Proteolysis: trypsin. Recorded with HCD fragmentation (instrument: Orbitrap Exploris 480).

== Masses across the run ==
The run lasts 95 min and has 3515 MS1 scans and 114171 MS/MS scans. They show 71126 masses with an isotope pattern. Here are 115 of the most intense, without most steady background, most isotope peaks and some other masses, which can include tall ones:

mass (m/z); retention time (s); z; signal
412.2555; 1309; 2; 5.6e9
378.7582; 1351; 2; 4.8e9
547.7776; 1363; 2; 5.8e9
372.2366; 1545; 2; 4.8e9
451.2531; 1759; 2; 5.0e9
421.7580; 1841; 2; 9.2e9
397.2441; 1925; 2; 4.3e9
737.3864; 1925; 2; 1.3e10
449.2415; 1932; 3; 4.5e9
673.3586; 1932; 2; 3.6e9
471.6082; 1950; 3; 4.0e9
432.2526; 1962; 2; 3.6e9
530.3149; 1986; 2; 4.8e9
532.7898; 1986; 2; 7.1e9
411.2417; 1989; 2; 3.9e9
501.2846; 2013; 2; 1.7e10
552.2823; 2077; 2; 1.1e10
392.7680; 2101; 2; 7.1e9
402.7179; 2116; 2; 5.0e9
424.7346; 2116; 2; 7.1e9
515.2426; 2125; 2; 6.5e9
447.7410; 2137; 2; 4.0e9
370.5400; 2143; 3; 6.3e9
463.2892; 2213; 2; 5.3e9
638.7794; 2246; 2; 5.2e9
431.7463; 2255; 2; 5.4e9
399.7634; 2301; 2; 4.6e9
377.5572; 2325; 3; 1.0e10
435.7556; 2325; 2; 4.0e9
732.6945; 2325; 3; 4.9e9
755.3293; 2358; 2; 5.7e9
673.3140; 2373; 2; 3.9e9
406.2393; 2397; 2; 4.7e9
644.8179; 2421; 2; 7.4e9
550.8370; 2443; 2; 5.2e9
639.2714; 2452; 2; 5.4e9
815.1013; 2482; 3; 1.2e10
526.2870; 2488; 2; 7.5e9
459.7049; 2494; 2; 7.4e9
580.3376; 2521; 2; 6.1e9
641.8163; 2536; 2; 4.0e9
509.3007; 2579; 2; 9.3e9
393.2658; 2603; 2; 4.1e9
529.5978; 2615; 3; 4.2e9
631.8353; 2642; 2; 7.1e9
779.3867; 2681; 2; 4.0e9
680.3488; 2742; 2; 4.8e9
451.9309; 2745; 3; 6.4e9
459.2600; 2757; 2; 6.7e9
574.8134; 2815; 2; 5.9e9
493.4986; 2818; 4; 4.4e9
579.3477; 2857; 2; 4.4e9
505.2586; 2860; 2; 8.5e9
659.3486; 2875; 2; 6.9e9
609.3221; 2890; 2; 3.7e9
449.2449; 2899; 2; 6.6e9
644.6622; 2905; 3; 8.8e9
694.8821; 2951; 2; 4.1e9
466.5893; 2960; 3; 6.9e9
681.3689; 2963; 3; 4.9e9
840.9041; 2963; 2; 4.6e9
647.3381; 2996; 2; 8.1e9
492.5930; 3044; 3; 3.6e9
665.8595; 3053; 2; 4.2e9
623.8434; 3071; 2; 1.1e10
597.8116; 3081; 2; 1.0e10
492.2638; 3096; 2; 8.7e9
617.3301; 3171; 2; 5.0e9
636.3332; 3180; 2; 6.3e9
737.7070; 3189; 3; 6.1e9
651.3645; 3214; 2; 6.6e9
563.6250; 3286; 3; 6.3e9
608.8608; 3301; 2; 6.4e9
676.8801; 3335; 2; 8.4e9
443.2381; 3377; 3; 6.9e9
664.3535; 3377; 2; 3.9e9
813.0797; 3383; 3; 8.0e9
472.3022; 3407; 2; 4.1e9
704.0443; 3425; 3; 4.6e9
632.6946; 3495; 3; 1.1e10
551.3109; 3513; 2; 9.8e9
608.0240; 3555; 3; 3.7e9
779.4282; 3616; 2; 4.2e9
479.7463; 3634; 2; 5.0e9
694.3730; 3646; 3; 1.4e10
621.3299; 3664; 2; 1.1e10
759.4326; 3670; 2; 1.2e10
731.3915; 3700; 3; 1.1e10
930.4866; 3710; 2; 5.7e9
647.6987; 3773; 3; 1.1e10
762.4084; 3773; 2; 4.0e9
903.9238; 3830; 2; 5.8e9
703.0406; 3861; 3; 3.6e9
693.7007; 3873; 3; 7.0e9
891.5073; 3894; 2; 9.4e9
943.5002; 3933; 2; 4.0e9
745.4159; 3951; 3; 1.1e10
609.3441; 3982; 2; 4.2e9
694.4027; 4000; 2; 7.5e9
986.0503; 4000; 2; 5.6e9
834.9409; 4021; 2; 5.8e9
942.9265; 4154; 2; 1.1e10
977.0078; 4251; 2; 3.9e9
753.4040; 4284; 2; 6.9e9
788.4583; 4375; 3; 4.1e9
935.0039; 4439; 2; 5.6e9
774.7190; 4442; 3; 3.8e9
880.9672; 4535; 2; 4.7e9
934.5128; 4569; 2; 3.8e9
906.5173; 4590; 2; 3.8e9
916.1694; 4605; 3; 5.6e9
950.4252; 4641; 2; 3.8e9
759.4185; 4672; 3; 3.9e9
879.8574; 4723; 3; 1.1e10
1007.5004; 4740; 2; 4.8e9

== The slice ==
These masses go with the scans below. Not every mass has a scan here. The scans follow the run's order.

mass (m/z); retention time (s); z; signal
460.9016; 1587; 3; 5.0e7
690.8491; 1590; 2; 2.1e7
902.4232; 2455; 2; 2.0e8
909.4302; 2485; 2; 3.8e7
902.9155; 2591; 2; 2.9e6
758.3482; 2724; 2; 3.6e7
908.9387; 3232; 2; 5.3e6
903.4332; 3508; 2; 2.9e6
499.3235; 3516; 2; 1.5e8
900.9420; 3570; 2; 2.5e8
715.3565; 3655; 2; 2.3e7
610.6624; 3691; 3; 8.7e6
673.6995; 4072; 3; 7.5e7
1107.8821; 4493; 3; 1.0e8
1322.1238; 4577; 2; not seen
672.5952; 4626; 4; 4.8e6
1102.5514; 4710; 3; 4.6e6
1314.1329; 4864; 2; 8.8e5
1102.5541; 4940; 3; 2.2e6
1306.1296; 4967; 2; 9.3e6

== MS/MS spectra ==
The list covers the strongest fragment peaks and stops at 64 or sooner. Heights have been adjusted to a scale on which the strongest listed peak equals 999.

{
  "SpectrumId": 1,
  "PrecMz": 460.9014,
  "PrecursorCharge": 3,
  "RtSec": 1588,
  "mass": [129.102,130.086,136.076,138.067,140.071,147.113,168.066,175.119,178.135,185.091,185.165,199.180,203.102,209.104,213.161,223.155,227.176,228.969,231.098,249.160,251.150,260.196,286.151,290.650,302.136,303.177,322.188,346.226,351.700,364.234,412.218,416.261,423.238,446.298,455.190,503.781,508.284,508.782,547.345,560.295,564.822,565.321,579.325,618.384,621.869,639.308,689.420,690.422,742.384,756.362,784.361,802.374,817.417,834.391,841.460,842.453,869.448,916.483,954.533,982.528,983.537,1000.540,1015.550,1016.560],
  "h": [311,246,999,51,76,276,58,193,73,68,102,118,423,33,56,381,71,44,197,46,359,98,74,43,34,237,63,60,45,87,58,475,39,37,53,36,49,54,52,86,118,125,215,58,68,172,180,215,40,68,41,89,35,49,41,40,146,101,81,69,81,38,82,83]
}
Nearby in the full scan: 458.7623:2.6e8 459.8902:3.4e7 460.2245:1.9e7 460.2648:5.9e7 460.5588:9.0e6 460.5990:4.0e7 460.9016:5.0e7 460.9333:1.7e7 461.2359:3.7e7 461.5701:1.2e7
Labelled peaks:
imm. Y	136.076
y1	175.119
y2-NH3	286.151
y2	303.177
b3	322.188
y3	416.261
b4	423.238
HTTD internal	455.190
y4	579.325
b6	639.308
y5	742.384
b7-H2O	784.361
b7	802.374
Likeliest peptide: LAHTTDYYIQR
Est. probability: 0.98
Likely co-fragmented peptide: HLIVVDRDGNLK, 3+, precursor 460.27. Ions: y1 147.113, b2 251.150, y2 260.196, b3 364.234, y7 817.417, y8 916.483, y9 1015.550

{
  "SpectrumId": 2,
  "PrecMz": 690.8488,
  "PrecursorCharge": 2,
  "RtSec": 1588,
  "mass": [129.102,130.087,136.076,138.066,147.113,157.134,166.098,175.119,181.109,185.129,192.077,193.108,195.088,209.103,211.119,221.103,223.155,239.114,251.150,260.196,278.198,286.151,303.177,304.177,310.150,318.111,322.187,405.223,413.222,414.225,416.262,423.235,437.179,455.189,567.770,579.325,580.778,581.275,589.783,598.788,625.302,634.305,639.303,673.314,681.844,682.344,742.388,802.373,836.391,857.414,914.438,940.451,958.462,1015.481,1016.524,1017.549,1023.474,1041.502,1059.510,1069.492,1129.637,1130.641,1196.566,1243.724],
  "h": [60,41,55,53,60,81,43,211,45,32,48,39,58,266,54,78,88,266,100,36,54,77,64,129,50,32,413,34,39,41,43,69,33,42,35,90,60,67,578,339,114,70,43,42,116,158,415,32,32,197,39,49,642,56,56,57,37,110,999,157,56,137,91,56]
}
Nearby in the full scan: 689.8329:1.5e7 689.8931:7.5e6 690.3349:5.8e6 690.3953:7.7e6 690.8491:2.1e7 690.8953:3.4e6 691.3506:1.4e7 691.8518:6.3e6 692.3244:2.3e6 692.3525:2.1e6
The same neutral mass as scan 1, at another charge and at about the same time. Recurring here: that scan's b4, b6, b7, y1, y2, y3, y4 and y5.
Labelled peaks:
imm. Y	136.076
a2	157.134
y1	175.119
AH-CO internal	181.109
b2	185.129
AH internal	209.103
HT-CO internal	211.119
HT-H2O internal	221.103
HT internal	239.114
y2-NH3	286.151
y2	303.177
b3-H2O	304.177
AHT internal	310.150
b3	322.187
b4-H2O	405.223
y3	416.262
b4	423.235
HTTD internal	455.189
y4	579.325
y9-H2O^2	589.783
y9^2	598.788
y10-H2O^2	625.302
y10^2	634.305
b6	639.303
p-H2O^2	681.844
p-H2O^2+i	682.344
y5	742.388
b7	802.373
y6	857.414
y7-H2O	940.451
y7	958.462
y8-H2O	1041.502
y8	1059.510
y9	1196.566
Likeliest peptide: LAHTTDYYIQR
Est. probability: 0.99

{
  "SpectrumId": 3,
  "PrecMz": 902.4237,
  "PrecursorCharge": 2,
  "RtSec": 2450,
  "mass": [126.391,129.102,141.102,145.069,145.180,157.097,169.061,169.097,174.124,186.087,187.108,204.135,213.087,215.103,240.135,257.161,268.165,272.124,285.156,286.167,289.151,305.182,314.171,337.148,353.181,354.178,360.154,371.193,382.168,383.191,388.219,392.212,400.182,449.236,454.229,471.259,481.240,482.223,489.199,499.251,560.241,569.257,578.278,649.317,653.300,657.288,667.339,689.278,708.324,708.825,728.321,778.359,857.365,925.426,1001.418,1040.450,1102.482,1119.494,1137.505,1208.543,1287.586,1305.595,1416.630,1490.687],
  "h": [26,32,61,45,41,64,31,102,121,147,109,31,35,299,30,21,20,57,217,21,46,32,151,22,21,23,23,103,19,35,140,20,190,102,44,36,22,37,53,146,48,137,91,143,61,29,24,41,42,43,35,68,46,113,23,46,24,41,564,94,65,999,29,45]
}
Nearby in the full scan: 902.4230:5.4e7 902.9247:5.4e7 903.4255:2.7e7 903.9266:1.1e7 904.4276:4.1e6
Labelled peaks:
y1-H2O	129.102
PA-CO internal	141.102
VG internal	157.097
PA internal	169.097
GQ internal	186.087
a2	187.108
y2	204.135
PD internal	213.087
b2	215.103
DVG internal	272.124
VGQ internal	285.156
y3	305.182
b3	314.171
b4-H2O	353.181
GQPA internal	354.178
PDF internal	360.154
b4	371.193
y4	392.212
DVGQ internal	400.182
y5	449.236
a5	471.259
b5-H2O	481.240
b5-NH3	482.223
PDFE internal	489.199
b5	499.251
y11^2	569.257
y6	578.278
y7	649.317
y13^2	653.300
PAPDFE internal	657.288
b7	667.339
PDFEAE internal	689.278
y14-H2O^2	708.324
y14-H2O^2+i	708.825
y8	778.359
y9	925.426
y10	1040.450
y11-H2O	1119.494
y11	1137.505
y12	1208.543
y13-H2O	1287.586
y13	1305.595
y14-NH3	1416.630
y15	1490.687
Likeliest peptide: VDVGQPAPDFEAEGSTGK
Est. probability: 0.99

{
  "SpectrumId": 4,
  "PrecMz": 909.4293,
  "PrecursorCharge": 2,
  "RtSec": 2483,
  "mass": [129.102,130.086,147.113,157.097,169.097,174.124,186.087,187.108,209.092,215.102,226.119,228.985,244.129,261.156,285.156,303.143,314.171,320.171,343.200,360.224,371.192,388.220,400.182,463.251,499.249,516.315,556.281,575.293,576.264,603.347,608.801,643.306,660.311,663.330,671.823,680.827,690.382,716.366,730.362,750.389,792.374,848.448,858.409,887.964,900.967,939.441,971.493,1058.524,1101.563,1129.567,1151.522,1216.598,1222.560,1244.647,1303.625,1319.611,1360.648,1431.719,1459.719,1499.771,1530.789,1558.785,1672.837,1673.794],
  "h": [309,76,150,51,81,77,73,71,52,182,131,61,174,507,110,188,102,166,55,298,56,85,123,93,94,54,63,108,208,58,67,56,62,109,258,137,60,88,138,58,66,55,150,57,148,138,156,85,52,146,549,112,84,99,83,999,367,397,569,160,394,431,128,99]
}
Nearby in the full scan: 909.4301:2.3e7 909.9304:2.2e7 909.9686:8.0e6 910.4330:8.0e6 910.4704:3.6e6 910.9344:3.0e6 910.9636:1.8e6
Labelled peaks: none made
Likeliest peptide: not identified

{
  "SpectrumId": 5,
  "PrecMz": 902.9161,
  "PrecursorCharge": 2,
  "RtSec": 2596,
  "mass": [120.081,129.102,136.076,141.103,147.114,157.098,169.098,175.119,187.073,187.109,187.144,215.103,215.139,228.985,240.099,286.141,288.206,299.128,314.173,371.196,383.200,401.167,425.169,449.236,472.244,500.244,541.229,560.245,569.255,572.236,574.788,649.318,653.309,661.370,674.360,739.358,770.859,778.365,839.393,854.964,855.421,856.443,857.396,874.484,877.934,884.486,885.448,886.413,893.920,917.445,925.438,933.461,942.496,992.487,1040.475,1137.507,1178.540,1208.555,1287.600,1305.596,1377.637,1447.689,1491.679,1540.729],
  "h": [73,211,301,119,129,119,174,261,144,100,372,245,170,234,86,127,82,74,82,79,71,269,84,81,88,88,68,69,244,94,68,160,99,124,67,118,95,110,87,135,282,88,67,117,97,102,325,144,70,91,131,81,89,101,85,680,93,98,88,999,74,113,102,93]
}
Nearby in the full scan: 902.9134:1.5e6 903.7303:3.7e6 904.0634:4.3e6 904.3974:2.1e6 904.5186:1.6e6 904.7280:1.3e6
Against scan 3, this peptide measures about 0.98 Da heavier. Shared peaks include scan 3's y7, y8, y9, y11, y11^2, y12, y13 and y13^2. Moved by the same mass: scan 3's b5 to 500.244, y15 to 1491.679.
Labelled peaks:
imm. F	120.081
y1-H2O	129.102
y1	147.114
a2	187.109
b2	215.103
VGQ(deam) internal	286.141
b3	314.173
b4	371.196
DVGQ(deam) internal	401.167
y5	449.236
a5	472.244
b5	500.244
y11-H2O^2	560.245
y11^2	569.255
y7	649.318
y13^2	653.309
y8	778.365
p-H2O^2	893.920
y9	925.438
y10	1040.475
y11	1137.507
y12	1208.555
y13-H2O	1287.600
y13	1305.596
y15	1491.679
Likeliest peptide: VDVGQ(deam)PAPDFEAEGSTGK
Est. probability: 0.99

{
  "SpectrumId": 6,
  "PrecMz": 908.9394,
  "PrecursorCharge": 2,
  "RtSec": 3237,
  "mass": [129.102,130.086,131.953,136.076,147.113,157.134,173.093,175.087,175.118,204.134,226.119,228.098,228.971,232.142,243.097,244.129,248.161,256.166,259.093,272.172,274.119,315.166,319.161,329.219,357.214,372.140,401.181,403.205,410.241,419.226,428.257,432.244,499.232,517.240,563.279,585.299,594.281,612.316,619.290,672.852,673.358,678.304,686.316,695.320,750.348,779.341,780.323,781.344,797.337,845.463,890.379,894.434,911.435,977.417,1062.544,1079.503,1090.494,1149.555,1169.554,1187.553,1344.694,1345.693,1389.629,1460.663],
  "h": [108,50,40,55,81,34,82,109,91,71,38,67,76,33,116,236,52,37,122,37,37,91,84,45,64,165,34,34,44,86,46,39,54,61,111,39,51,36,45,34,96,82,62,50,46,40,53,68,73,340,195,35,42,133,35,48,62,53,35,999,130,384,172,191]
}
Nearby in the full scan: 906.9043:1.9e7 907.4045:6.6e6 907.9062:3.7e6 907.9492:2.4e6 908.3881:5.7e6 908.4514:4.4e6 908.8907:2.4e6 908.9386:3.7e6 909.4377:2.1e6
Labelled peaks:
b2	173.093
y1	175.118
b3-H2O	226.119
b3	244.129
AAI internal	256.166
AW(ox) internal	274.119
a4	329.219
b4	357.214
b5-H2O	410.241
y5	563.279
y11^2	594.281
b6-H2O	612.316
y6	678.304
y12-H2O^2	686.316
y12^2	695.320
y8	890.379
y9	977.417
y10	1090.494
y11-H2O	1169.554
y11	1187.553
y12	1389.629
y13	1460.663
Likeliest peptide: TAAIAW(ox)PLSPDDATSER
Est. probability: 0.90

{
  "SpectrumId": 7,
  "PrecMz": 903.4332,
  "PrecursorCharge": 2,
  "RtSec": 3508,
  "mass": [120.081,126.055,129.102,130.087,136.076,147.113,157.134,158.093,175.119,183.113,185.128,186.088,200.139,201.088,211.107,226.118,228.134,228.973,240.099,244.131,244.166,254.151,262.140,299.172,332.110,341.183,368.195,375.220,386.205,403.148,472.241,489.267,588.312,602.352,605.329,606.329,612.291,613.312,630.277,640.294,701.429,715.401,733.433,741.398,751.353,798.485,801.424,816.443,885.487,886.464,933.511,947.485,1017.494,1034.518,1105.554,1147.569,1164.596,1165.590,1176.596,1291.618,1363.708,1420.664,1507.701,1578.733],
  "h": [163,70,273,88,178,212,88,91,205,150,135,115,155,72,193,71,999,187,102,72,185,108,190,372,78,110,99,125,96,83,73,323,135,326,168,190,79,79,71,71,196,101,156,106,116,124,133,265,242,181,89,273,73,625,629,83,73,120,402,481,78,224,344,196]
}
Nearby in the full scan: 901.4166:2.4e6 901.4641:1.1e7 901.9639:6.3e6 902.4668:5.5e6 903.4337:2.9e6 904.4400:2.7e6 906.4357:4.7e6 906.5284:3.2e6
Labelled peaks:
y1-H2O	129.102
y1-NH3	130.087
y1	147.113
NA-CO internal	158.093
NA internal	186.088
a2	200.139
b2-NH3	211.107
b2	228.134
y2-H2O	244.131
y2	262.140
b3	299.172
SED internal	332.110
b4-H2O	368.195
y3	375.220
b4	386.205
ASED internal	403.148
y4-NH3	472.241
y4	489.267
y5	602.352
b6	630.277
y7	816.443
y8	947.485
y9-NH3	1017.494
y9	1034.518
y10	1105.554
y11	1176.596
y12	1291.618
y13	1420.664
y14	1507.701
y15	1578.733
Likeliest peptide: LNASEDAASMDVLNLDK
Est. probability: 0.99

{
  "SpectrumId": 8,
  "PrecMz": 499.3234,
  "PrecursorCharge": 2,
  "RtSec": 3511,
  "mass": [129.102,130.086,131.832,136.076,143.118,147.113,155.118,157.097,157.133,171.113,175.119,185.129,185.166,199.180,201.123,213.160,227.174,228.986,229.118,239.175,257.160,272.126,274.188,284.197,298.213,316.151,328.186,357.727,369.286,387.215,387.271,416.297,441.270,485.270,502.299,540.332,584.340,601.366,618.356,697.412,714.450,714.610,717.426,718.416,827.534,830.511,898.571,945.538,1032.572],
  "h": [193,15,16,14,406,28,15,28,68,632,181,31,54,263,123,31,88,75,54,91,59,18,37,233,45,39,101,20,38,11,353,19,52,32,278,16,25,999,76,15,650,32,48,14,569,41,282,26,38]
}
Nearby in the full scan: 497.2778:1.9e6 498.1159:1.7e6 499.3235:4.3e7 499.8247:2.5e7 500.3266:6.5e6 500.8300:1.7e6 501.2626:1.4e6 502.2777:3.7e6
Labelled peaks:
a2	143.118
AL-CO internal	157.133
b2	171.113
y1	175.119
AL internal	185.129
IV-CO internal	185.166
LI-CO internal	199.180
DI-CO internal	201.123
IV internal	213.160
LI internal	227.174
DI internal	229.118
y2-NH3	257.160
y2	274.188
b3	284.197
ALI internal	298.213
IVD internal	328.186
y6^2	357.727
y3	387.271
LIVD internal	441.270
y4-NH3	485.270
y4	502.299
y5-NH3	584.340
y5	601.366
y6	714.450
y7	827.534
y8	898.571
Likeliest peptide: VALIVDIVR
Est. probability: 0.99

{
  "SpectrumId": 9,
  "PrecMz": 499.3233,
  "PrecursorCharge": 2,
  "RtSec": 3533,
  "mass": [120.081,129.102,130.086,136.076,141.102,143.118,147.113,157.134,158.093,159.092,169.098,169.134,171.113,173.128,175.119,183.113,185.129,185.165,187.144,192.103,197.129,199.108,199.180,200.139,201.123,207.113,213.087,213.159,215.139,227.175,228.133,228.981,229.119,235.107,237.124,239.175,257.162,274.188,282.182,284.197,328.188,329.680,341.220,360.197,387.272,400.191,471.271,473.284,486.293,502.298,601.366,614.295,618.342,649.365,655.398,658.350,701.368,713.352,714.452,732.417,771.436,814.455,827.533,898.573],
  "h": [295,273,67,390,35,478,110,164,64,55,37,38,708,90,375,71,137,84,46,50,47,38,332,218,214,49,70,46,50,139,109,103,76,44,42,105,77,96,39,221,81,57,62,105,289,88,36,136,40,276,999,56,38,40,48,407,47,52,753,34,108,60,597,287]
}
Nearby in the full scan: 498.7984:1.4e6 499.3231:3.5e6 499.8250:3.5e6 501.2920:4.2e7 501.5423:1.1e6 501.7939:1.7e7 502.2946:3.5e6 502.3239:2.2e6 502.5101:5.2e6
Same precursor as scan 8 and at about the same time. Shared peaks include scan 8's y1, y2, y3, y4, y5, y6, y7 and y8.
Labelled peaks:
a2	143.118
AL-CO internal	157.134
y1-NH3	158.093
b2	171.113
y1	175.119
AL internal	185.129
IV-CO internal	185.165
LI-CO internal	199.180
DI-CO internal	201.123
IV internal	213.159
LI internal	227.175
DI internal	229.119
y2-NH3	257.162
y2	274.188
b3	284.197
IVD internal	328.188
y3	387.272
y4	502.298
y5	601.366
y6	714.452
y7	827.533
y8	898.573
Likeliest peptide: VALIVDIVR
Est. probability: 0.99

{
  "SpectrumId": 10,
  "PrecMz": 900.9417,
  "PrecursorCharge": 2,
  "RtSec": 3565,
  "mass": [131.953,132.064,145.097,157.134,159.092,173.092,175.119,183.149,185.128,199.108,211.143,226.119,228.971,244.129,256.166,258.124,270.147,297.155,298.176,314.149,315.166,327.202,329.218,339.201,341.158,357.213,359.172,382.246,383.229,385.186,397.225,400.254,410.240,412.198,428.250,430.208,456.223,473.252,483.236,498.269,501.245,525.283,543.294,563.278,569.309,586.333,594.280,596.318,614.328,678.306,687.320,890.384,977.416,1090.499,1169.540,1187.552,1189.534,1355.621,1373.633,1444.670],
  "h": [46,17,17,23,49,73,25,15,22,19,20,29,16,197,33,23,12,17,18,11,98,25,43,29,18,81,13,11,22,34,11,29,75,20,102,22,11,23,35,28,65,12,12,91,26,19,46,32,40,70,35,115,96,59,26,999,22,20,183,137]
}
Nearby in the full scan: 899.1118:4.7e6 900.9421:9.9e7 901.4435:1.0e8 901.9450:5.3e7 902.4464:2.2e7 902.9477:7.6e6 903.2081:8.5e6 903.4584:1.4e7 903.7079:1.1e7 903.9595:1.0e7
Compared with scan 6, this peptide measures about 16.00 Da lighter. Shared peaks include scan 6's y1, y5, y6, y8, y9, y10, y11 and y11^2. Shifted by that mass, divided by the ion's charge: scan 6's y12 to 1373.633, y12^2 to 687.320, y13 to 1444.670.
Labelled peaks:
a2	145.097
AI-CO internal	157.134
imm. W	159.092
b2	173.092
y1	175.119
PL-CO internal	183.149
AI internal	185.128
PL internal	211.143
b3-H2O	226.119
b3	244.129
AAI internal	256.166
AW internal	258.124
PLS internal	298.176
AAIA internal	327.202
a4	329.218
b4-H2O	339.201
b4	357.213
WPL internal	397.225
a5	400.254
b5-H2O	410.240
b5	428.250
y5	563.278
a6	586.333
y11^2	594.280
b6-H2O	596.318
b6	614.328
y6	678.306
y12^2	687.320
y8	890.384
y9	977.416
y10	1090.499
y11-H2O	1169.540
y11	1187.552
y12-H2O	1355.621
y12	1373.633
y13	1444.670
Likeliest peptide: TAAIAWPLSPDDATSER
Est. probability: 0.99

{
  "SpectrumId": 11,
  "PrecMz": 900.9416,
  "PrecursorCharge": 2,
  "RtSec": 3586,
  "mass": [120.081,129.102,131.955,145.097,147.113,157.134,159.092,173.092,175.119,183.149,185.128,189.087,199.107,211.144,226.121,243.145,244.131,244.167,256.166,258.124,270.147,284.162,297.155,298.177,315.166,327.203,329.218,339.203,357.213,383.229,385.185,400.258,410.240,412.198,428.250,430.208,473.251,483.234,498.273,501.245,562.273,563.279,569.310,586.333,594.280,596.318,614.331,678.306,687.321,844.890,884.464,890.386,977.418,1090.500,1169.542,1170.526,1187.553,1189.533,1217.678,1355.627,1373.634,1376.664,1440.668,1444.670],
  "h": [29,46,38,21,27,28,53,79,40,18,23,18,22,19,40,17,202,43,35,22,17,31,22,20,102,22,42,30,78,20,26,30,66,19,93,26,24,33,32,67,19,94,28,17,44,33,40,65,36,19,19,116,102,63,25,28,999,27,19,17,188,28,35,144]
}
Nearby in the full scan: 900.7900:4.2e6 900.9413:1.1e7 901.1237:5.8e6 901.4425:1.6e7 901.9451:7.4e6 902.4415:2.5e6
The same precursor as scan 10 and at about the same time. Shared peaks include that scan's y8, y9, y10, y11, y11^2, y12, y12^2 and y13.
Labelled peaks:
a2	145.097
AI-CO internal	157.134
imm. W	159.092
b2	173.092
y1	175.119
PL-CO internal	183.149
AI internal	185.128
TS internal	189.087
PL internal	211.144
b3-H2O	226.121
b3	244.131
AAI internal	256.166
AW internal	258.124
PLS internal	298.177
AAIA internal	327.203
a4	329.218
b4-H2O	339.203
b4	357.213
a5	400.258
b5-H2O	410.240
b5	428.250
y5	563.279
a6	586.333
y11^2	594.280
b6-H2O	596.318
b6	614.331
y6	678.306
y12^2	687.321
y8	890.386
y9	977.418
y10	1090.500
y11-H2O	1169.542
y11-NH3	1170.526
y11	1187.553
y12-H2O	1355.627
y12	1373.634
y13	1444.670
Likeliest peptide: TAAIAWPLSPDDATSER
Est. probability: 0.99

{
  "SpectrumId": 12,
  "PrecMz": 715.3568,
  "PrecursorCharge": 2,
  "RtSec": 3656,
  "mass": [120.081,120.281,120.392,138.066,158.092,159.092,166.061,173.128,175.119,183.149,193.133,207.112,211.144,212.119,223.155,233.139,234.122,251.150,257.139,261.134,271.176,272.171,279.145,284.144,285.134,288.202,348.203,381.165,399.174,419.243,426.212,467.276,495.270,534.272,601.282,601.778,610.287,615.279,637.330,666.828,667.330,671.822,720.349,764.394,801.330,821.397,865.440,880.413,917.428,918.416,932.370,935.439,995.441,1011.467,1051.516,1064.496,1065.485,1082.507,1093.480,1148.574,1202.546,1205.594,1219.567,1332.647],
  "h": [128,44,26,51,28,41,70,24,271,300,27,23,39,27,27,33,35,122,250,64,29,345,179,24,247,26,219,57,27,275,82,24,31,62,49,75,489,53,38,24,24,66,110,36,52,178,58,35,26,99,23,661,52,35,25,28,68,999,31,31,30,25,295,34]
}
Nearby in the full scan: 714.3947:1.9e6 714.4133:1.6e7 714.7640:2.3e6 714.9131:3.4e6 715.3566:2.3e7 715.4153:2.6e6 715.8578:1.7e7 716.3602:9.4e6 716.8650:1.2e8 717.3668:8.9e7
Labelled peaks:
imm. F	120.081
y1-NH3	158.092
imm. W	159.092
y1	175.119
a2	183.149
b2-H2O	193.133
b2	211.144
IH-CO internal	223.155
IH internal	251.150
HF-CO internal	257.139
y2-NH3	271.176
HF internal	285.134
y2	288.202
b3	348.203
y3	419.243
a4	467.276
b4	495.270
y4	534.272
y9-H2O^2	601.282
y9-NH3^2	601.778
y9^2	610.287
y10^2	666.828
y10^2+i	667.330
y5	720.349
y6	821.397
y7-H2O	917.428
y7-NH3	918.416
y7	935.439
b8	1011.467
y8-H2O	1064.496
y8-NH3	1065.485
y8	1082.507
y9-NH3	1202.546
y9	1219.567
y10	1332.647
Likeliest peptide: PIHFNTWDMIR
Est. probability: 0.99

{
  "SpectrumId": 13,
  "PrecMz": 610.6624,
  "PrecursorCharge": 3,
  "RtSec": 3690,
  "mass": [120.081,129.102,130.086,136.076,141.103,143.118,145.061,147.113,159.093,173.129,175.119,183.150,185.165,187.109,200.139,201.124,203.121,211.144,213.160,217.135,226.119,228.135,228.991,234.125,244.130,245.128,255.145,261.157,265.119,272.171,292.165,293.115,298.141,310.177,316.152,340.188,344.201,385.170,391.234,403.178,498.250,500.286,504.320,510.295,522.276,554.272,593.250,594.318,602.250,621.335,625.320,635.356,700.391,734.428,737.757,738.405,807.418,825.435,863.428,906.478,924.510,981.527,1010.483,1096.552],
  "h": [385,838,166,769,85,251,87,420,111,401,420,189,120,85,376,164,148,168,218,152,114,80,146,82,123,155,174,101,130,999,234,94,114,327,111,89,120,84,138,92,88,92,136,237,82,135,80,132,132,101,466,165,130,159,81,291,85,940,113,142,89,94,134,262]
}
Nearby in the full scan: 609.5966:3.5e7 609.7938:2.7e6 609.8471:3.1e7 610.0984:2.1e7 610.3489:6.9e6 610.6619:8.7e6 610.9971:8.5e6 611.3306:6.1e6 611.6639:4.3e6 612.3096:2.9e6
Labelled peaks:
y1-H2O	129.102
y1-NH3	130.086
imm. Y	136.076
y1	147.113
GVS-H2O internal	226.119
GVS internal	244.130
b2	292.165
SLD-H2O internal	298.141
y2	310.177
SLD internal	316.152
VIM internal	344.201
b3	391.234
b4	504.320
y4	510.295
y5	625.320
b5	635.356
b6	734.428
y6	738.405
y7-H2O	807.418
y7	825.435
b8	906.478
y8	924.510
y9	981.527
y10	1096.552
Likeliest peptide: YKVIMVN(deam)GVSLDSLYK
Est. probability: 0.90

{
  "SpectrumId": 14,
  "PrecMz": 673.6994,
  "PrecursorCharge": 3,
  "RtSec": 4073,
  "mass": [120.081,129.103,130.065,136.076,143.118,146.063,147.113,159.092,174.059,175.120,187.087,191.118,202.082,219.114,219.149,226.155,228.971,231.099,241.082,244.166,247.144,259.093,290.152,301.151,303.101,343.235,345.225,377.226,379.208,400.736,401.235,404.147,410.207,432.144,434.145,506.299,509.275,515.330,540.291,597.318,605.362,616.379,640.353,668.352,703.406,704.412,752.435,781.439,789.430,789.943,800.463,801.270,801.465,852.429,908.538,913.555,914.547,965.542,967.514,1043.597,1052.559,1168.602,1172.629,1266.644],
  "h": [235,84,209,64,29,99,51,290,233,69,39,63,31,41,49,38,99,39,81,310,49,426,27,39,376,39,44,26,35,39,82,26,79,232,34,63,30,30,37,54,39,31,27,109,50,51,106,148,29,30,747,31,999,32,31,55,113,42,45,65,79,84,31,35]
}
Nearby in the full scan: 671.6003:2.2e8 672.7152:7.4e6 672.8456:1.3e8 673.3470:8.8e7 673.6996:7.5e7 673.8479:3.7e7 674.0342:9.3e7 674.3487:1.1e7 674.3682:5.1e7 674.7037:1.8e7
Labelled peaks:
imm. F	120.081
y1-H2O	129.103
imm. Y	136.076
y1	147.113
imm. W	159.092
a2	191.118
SGG internal	202.082
b2	219.114
y2-H2O	226.155
y2	244.166
b3	290.152
SGGV internal	301.151
y3	343.235
ALHG internal	379.208
FVY internal	410.207
y4	506.299
VFVY internal	509.275
b5	540.291
b6	597.318
y5	605.362
a7	640.353
b7	668.352
y6	752.435
b8	781.439
y8	908.538
y9	965.542
b9	967.514
y10	1052.559
b12	1168.602
Likeliest peptide: FAALHGALWSGGVFVYVPK
Est. probability: 0.99

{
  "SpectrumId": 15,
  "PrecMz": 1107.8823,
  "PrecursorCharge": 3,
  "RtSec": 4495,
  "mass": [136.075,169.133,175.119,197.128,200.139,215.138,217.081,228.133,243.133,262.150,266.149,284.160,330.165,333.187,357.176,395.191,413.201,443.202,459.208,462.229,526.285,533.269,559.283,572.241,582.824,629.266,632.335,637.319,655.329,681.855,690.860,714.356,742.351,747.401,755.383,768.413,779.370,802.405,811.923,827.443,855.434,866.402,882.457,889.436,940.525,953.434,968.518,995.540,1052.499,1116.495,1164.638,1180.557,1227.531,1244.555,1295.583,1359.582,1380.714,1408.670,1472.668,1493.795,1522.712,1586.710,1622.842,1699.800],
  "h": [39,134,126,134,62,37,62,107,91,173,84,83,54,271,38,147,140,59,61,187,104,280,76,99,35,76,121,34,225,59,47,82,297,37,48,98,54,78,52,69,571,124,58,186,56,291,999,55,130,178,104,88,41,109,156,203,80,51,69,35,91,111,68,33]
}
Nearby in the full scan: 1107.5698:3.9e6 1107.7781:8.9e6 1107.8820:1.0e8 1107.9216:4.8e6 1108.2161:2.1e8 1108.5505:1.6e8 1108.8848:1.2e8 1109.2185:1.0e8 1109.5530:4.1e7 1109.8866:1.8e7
Labelled peaks: none made
Likeliest peptide: unidentified

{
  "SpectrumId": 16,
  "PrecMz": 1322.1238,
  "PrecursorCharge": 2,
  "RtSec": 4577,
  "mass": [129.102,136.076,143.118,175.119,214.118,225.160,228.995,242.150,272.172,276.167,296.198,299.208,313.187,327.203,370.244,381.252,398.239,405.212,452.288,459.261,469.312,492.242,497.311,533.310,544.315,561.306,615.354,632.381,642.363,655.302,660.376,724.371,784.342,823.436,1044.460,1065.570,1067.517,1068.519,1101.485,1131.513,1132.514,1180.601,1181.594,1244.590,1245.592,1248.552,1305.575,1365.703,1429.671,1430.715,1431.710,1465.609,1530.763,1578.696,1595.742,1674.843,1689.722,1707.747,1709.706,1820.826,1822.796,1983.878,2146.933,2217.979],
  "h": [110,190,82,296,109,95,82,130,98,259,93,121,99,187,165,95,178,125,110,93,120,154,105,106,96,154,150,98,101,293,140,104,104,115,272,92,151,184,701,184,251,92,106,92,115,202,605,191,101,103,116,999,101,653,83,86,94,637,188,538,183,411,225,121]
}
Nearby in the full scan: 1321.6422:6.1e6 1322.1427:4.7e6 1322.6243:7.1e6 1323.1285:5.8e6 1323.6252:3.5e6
Labelled peaks:
a2	129.102
imm. Y	136.076
y1	175.119
GVG internal	214.118
GLA internal	242.150
y2	276.167
b4	313.187
GVGL internal	327.203
y3	405.212
a6	469.312
y4	492.242
b6	497.311
a7	632.381
b7-H2O	642.363
y5	655.302
b7	660.376
y6	784.342
b8	823.436
y8	1044.460
b10	1065.570
y9	1101.485
y10	1248.552
y11	1305.575
y12	1465.609
y13	1578.696
y14-H2O	1689.722
y14	1707.747
y15	1820.826
y16	1983.878
y17	2146.933
y18	2217.979
Likeliest peptide: VGVGLAYYLEIC(cam)GFGPYEYSETR
Est. probability: 0.99

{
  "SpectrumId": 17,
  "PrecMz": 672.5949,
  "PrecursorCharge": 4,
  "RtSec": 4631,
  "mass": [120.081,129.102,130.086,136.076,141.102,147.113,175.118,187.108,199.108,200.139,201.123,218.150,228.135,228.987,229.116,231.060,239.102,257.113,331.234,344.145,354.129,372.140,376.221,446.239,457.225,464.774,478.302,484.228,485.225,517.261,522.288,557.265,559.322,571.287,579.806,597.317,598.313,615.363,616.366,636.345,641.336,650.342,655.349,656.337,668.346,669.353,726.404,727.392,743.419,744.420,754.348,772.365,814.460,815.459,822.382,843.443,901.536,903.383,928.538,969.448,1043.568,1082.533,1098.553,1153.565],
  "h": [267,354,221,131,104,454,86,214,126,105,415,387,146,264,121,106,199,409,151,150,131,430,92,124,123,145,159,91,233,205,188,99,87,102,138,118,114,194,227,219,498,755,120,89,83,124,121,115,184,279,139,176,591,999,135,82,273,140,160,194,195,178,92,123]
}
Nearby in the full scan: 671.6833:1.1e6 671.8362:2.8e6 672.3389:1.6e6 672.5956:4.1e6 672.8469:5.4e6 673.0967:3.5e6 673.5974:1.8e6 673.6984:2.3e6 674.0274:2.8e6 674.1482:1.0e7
Labelled peaks: none made
Likeliest peptide: no reliable match

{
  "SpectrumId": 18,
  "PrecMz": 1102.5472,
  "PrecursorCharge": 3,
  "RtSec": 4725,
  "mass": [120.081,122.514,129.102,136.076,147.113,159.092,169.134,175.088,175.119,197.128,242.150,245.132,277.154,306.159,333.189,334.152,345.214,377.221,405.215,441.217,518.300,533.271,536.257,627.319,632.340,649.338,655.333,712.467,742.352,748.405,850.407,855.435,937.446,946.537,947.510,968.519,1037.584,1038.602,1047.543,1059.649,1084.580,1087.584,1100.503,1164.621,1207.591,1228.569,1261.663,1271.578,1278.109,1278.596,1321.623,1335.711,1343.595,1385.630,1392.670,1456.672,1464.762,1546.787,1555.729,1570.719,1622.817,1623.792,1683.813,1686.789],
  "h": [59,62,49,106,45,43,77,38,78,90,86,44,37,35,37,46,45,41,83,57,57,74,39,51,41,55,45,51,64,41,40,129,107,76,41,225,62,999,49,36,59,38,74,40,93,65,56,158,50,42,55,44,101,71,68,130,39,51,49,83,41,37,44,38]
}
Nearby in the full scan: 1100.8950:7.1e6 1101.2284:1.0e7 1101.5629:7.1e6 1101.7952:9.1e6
Labelled peaks:
imm. Y	136.076
y1	175.119
y3	333.189
y5	533.271
y6	632.340
PVSELE internal	655.333
y8	850.407
b8	855.435
y9	937.446
b9	968.519
b10-H2O	1047.543
y10	1100.503
b11	1164.621
y11	1228.569
y12	1343.595
y13	1456.672
y14	1570.719
b15	1622.817
y15	1683.813
Likeliest peptide: AAYHE(me)GLVIPVSELEINLDQYSSMVAEASR
Est. probability: 0.50

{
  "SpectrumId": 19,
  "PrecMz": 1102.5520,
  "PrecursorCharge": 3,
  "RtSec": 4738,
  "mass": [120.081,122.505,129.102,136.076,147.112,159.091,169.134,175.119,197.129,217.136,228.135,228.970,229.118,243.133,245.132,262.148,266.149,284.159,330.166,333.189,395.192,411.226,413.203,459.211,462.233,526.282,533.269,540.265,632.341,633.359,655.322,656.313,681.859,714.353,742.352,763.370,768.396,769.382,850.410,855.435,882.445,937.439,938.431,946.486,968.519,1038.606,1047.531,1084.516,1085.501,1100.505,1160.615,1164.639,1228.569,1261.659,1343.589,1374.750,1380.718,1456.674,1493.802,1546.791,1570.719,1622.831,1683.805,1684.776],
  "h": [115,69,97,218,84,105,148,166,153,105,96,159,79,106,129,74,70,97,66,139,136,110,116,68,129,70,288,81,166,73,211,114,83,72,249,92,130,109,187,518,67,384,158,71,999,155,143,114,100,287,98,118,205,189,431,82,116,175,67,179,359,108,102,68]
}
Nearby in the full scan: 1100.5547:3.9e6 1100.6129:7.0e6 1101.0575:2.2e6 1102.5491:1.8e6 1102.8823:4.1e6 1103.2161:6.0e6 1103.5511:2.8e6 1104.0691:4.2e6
Labelled peaks: none made
Likeliest peptide: none found

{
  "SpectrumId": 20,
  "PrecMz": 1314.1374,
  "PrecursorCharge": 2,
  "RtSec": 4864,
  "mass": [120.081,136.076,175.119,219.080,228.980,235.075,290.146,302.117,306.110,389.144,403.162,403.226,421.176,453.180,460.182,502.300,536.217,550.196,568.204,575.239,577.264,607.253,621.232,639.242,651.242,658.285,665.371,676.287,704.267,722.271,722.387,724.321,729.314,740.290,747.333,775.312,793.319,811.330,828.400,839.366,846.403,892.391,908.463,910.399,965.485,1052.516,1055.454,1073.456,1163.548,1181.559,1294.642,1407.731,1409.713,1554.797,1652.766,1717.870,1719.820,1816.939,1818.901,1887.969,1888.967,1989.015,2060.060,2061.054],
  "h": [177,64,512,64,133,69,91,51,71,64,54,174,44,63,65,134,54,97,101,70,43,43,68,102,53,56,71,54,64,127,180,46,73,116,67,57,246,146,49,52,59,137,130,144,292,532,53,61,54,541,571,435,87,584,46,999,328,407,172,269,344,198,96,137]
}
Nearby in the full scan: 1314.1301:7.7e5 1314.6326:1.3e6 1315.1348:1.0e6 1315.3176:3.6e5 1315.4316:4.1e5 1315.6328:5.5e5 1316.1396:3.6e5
Labelled peaks:
imm. F	120.081
imm. Y	136.076
y1	175.119
M(ox)A internal	219.080
SM(ox) internal	235.075
y2	290.146
SM(ox)A internal	306.110
b4-H2O	403.162
y3	403.226
b4	421.176
FSM(ox)A internal	453.180
ESGW internal	460.182
y4	502.300
b5-H2O	550.196
b5	568.204
b6-H2O	621.232
b6	639.242
y5	665.371
y6	722.387
b7	740.290
b8-CH4SO	747.333
b8-H2O	793.319
b8	811.330
b9-CH4SO	846.403
b9-H2O	892.391
y7	908.463
b9	910.399
y8	965.485
y9	1052.516
b10-H2O	1055.454
b10	1073.456
y10-H2O	1163.548
y10	1181.559
y11	1294.642
y12	1407.731
y13	1554.797
y14	1717.870
y15	1816.939
y16	1887.969
y16+i	1888.967
y17	1989.015
y18	2060.060
y18+i	2061.054
Likeliest peptide: ADFSM(ox)ATAVYFLLESGWGYVLDR
Est. probability: 0.90

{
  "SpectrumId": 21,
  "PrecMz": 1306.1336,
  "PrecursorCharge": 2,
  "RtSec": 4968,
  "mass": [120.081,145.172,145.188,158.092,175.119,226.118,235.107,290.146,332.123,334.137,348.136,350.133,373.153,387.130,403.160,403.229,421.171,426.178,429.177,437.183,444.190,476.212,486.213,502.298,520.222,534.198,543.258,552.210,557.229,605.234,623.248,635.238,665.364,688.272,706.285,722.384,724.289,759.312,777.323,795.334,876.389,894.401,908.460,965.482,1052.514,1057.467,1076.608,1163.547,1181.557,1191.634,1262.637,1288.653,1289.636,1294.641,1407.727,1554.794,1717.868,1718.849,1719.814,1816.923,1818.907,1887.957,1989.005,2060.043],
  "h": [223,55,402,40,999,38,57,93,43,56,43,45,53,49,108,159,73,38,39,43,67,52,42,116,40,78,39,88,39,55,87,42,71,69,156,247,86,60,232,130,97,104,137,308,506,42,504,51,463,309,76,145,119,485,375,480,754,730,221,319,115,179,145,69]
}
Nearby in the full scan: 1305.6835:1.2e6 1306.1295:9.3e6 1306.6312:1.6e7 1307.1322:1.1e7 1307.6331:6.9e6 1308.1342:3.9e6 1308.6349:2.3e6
Compared with scan 20, this peptide measures about 16.01 Da lighter. Shared peaks include scan 20's y11, y12, y13, y14, y15, y16, y17 and y18. Shifted by that mass: that scan's b5 to 552.210, b6 to 623.248, b7 to 724.289, b8 to 795.334, b9 to 894.401.
Labelled peaks:
imm. F	120.081
y1-NH3	158.092
y1	175.119
FS internal	235.107
y2	290.146
DFS-H2O internal	332.123
b3	334.137
DFS internal	350.133
b4-H2O	403.160
y3	403.229
b4	421.171
FSMA internal	437.183
y4	502.298
b5-H2O	534.198
b5	552.210
b6-H2O	605.234
b6	623.248
y5	665.364
b7-H2O	706.285
y6	722.384
b7	724.289
b8-H2O	777.323
b8	795.334
b9-H2O	876.389
b9	894.401
y7	908.460
y8	965.482
y9	1052.514
b10	1057.467
y10-H2O	1163.547
y10	1181.557
y11	1294.641
y12	1407.727
y13	1554.794
y14	1717.868
y15	1816.923
y16	1887.957
y17	1989.005
y18	2060.043
Likeliest peptide: ADFSMATAVYFLLESGWGYVLDR
Est. probability: 0.99

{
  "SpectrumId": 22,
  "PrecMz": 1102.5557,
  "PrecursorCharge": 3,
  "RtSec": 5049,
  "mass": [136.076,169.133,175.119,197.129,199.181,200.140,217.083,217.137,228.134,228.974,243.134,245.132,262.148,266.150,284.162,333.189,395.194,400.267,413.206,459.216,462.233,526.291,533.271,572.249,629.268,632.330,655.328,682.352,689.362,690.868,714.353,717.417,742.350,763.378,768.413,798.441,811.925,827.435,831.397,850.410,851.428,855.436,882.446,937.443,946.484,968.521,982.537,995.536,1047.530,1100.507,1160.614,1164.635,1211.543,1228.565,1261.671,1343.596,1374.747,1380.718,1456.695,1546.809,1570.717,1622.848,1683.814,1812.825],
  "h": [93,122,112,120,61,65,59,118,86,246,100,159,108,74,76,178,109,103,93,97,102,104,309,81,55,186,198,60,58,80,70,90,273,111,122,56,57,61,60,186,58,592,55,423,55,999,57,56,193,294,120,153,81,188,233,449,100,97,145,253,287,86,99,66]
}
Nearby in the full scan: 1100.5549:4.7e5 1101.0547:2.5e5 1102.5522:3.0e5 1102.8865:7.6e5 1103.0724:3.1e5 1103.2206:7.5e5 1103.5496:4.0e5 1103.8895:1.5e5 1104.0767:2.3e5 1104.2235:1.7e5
Labelled peaks: none made
Likeliest peptide: no peptide assigned

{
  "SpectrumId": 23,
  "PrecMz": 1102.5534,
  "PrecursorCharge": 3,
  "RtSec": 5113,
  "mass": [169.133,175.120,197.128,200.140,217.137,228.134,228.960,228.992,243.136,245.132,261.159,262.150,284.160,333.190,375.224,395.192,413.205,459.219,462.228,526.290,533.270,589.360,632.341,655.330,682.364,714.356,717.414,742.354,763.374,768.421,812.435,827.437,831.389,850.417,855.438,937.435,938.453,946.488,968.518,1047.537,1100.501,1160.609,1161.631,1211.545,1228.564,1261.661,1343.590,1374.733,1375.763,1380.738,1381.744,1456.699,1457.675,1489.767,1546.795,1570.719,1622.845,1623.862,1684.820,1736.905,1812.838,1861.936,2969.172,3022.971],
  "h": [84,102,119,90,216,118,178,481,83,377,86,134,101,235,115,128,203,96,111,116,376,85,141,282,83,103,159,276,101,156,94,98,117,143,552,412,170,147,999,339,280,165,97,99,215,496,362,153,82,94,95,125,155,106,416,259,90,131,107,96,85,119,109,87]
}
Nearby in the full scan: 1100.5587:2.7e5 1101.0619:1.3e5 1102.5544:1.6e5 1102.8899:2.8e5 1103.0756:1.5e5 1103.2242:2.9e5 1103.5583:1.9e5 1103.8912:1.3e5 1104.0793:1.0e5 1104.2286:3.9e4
Labelled peaks:
PV-CO internal	169.133
y1	175.120
PV internal	197.128
IN-CO internal	200.140
IN internal	228.134
EL internal	243.136
y2	262.150
PVS internal	284.160
y3	333.190
PVSE internal	413.205
y4	462.228
PVSEL internal	526.290
y5	533.270
y6	632.341
PVSELE internal	655.330
y7	763.374
a8	827.437
y8	850.417
b8	855.438
y9	937.435
b9	968.518
y10	1100.501
y11-NH3	1211.545
y11	1228.564
y12	1343.590
b13	1380.738
b13+i	1381.744
y13	1456.699
y14	1570.719
b15	1622.845
b15+i	1623.862
y16	1812.838
Likeliest peptide: AAYHE(me)GLVIPVSELEINLDQYSSMVAEASR
Est. probability: 0.35

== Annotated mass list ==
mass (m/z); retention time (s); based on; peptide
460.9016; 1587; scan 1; LAHTTDYYIQR
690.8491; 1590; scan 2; LAHTTDYYIQR
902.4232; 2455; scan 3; VDVGQPAPDFEAEGSTGK
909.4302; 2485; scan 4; unassigned
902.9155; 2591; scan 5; VDVGQ(deam)PAPDFEAEGSTGK
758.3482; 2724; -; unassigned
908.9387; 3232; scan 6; TAAIAW(ox)PLSPDDATSER
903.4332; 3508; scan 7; LNASEDAASMDVLNLDK
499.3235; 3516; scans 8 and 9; VALIVDIVR
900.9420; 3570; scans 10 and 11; TAAIAWPLSPDDATSER
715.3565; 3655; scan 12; PIHFNTWDMIR
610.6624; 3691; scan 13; YKVIMVN(deam)GVSLDSLYK
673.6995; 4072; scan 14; FAALHGALWSGGVFVYVPK
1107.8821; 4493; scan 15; unassigned
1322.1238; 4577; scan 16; VGVGLAYYLEIC(cam)GFGPYEYSETR
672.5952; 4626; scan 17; unassigned
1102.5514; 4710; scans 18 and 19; AAYHE(me)GLVIPVSELEINLDQYSSMVAEASR (only a guess)
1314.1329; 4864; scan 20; ADFSM(ox)ATAVYFLLESGWGYVLDR
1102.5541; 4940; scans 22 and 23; AAYHE(me)GLVIPVSELEINLDQYSSMVAEASR (only a guess)
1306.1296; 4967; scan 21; ADFSMATAVYFLLESGWGYVLDR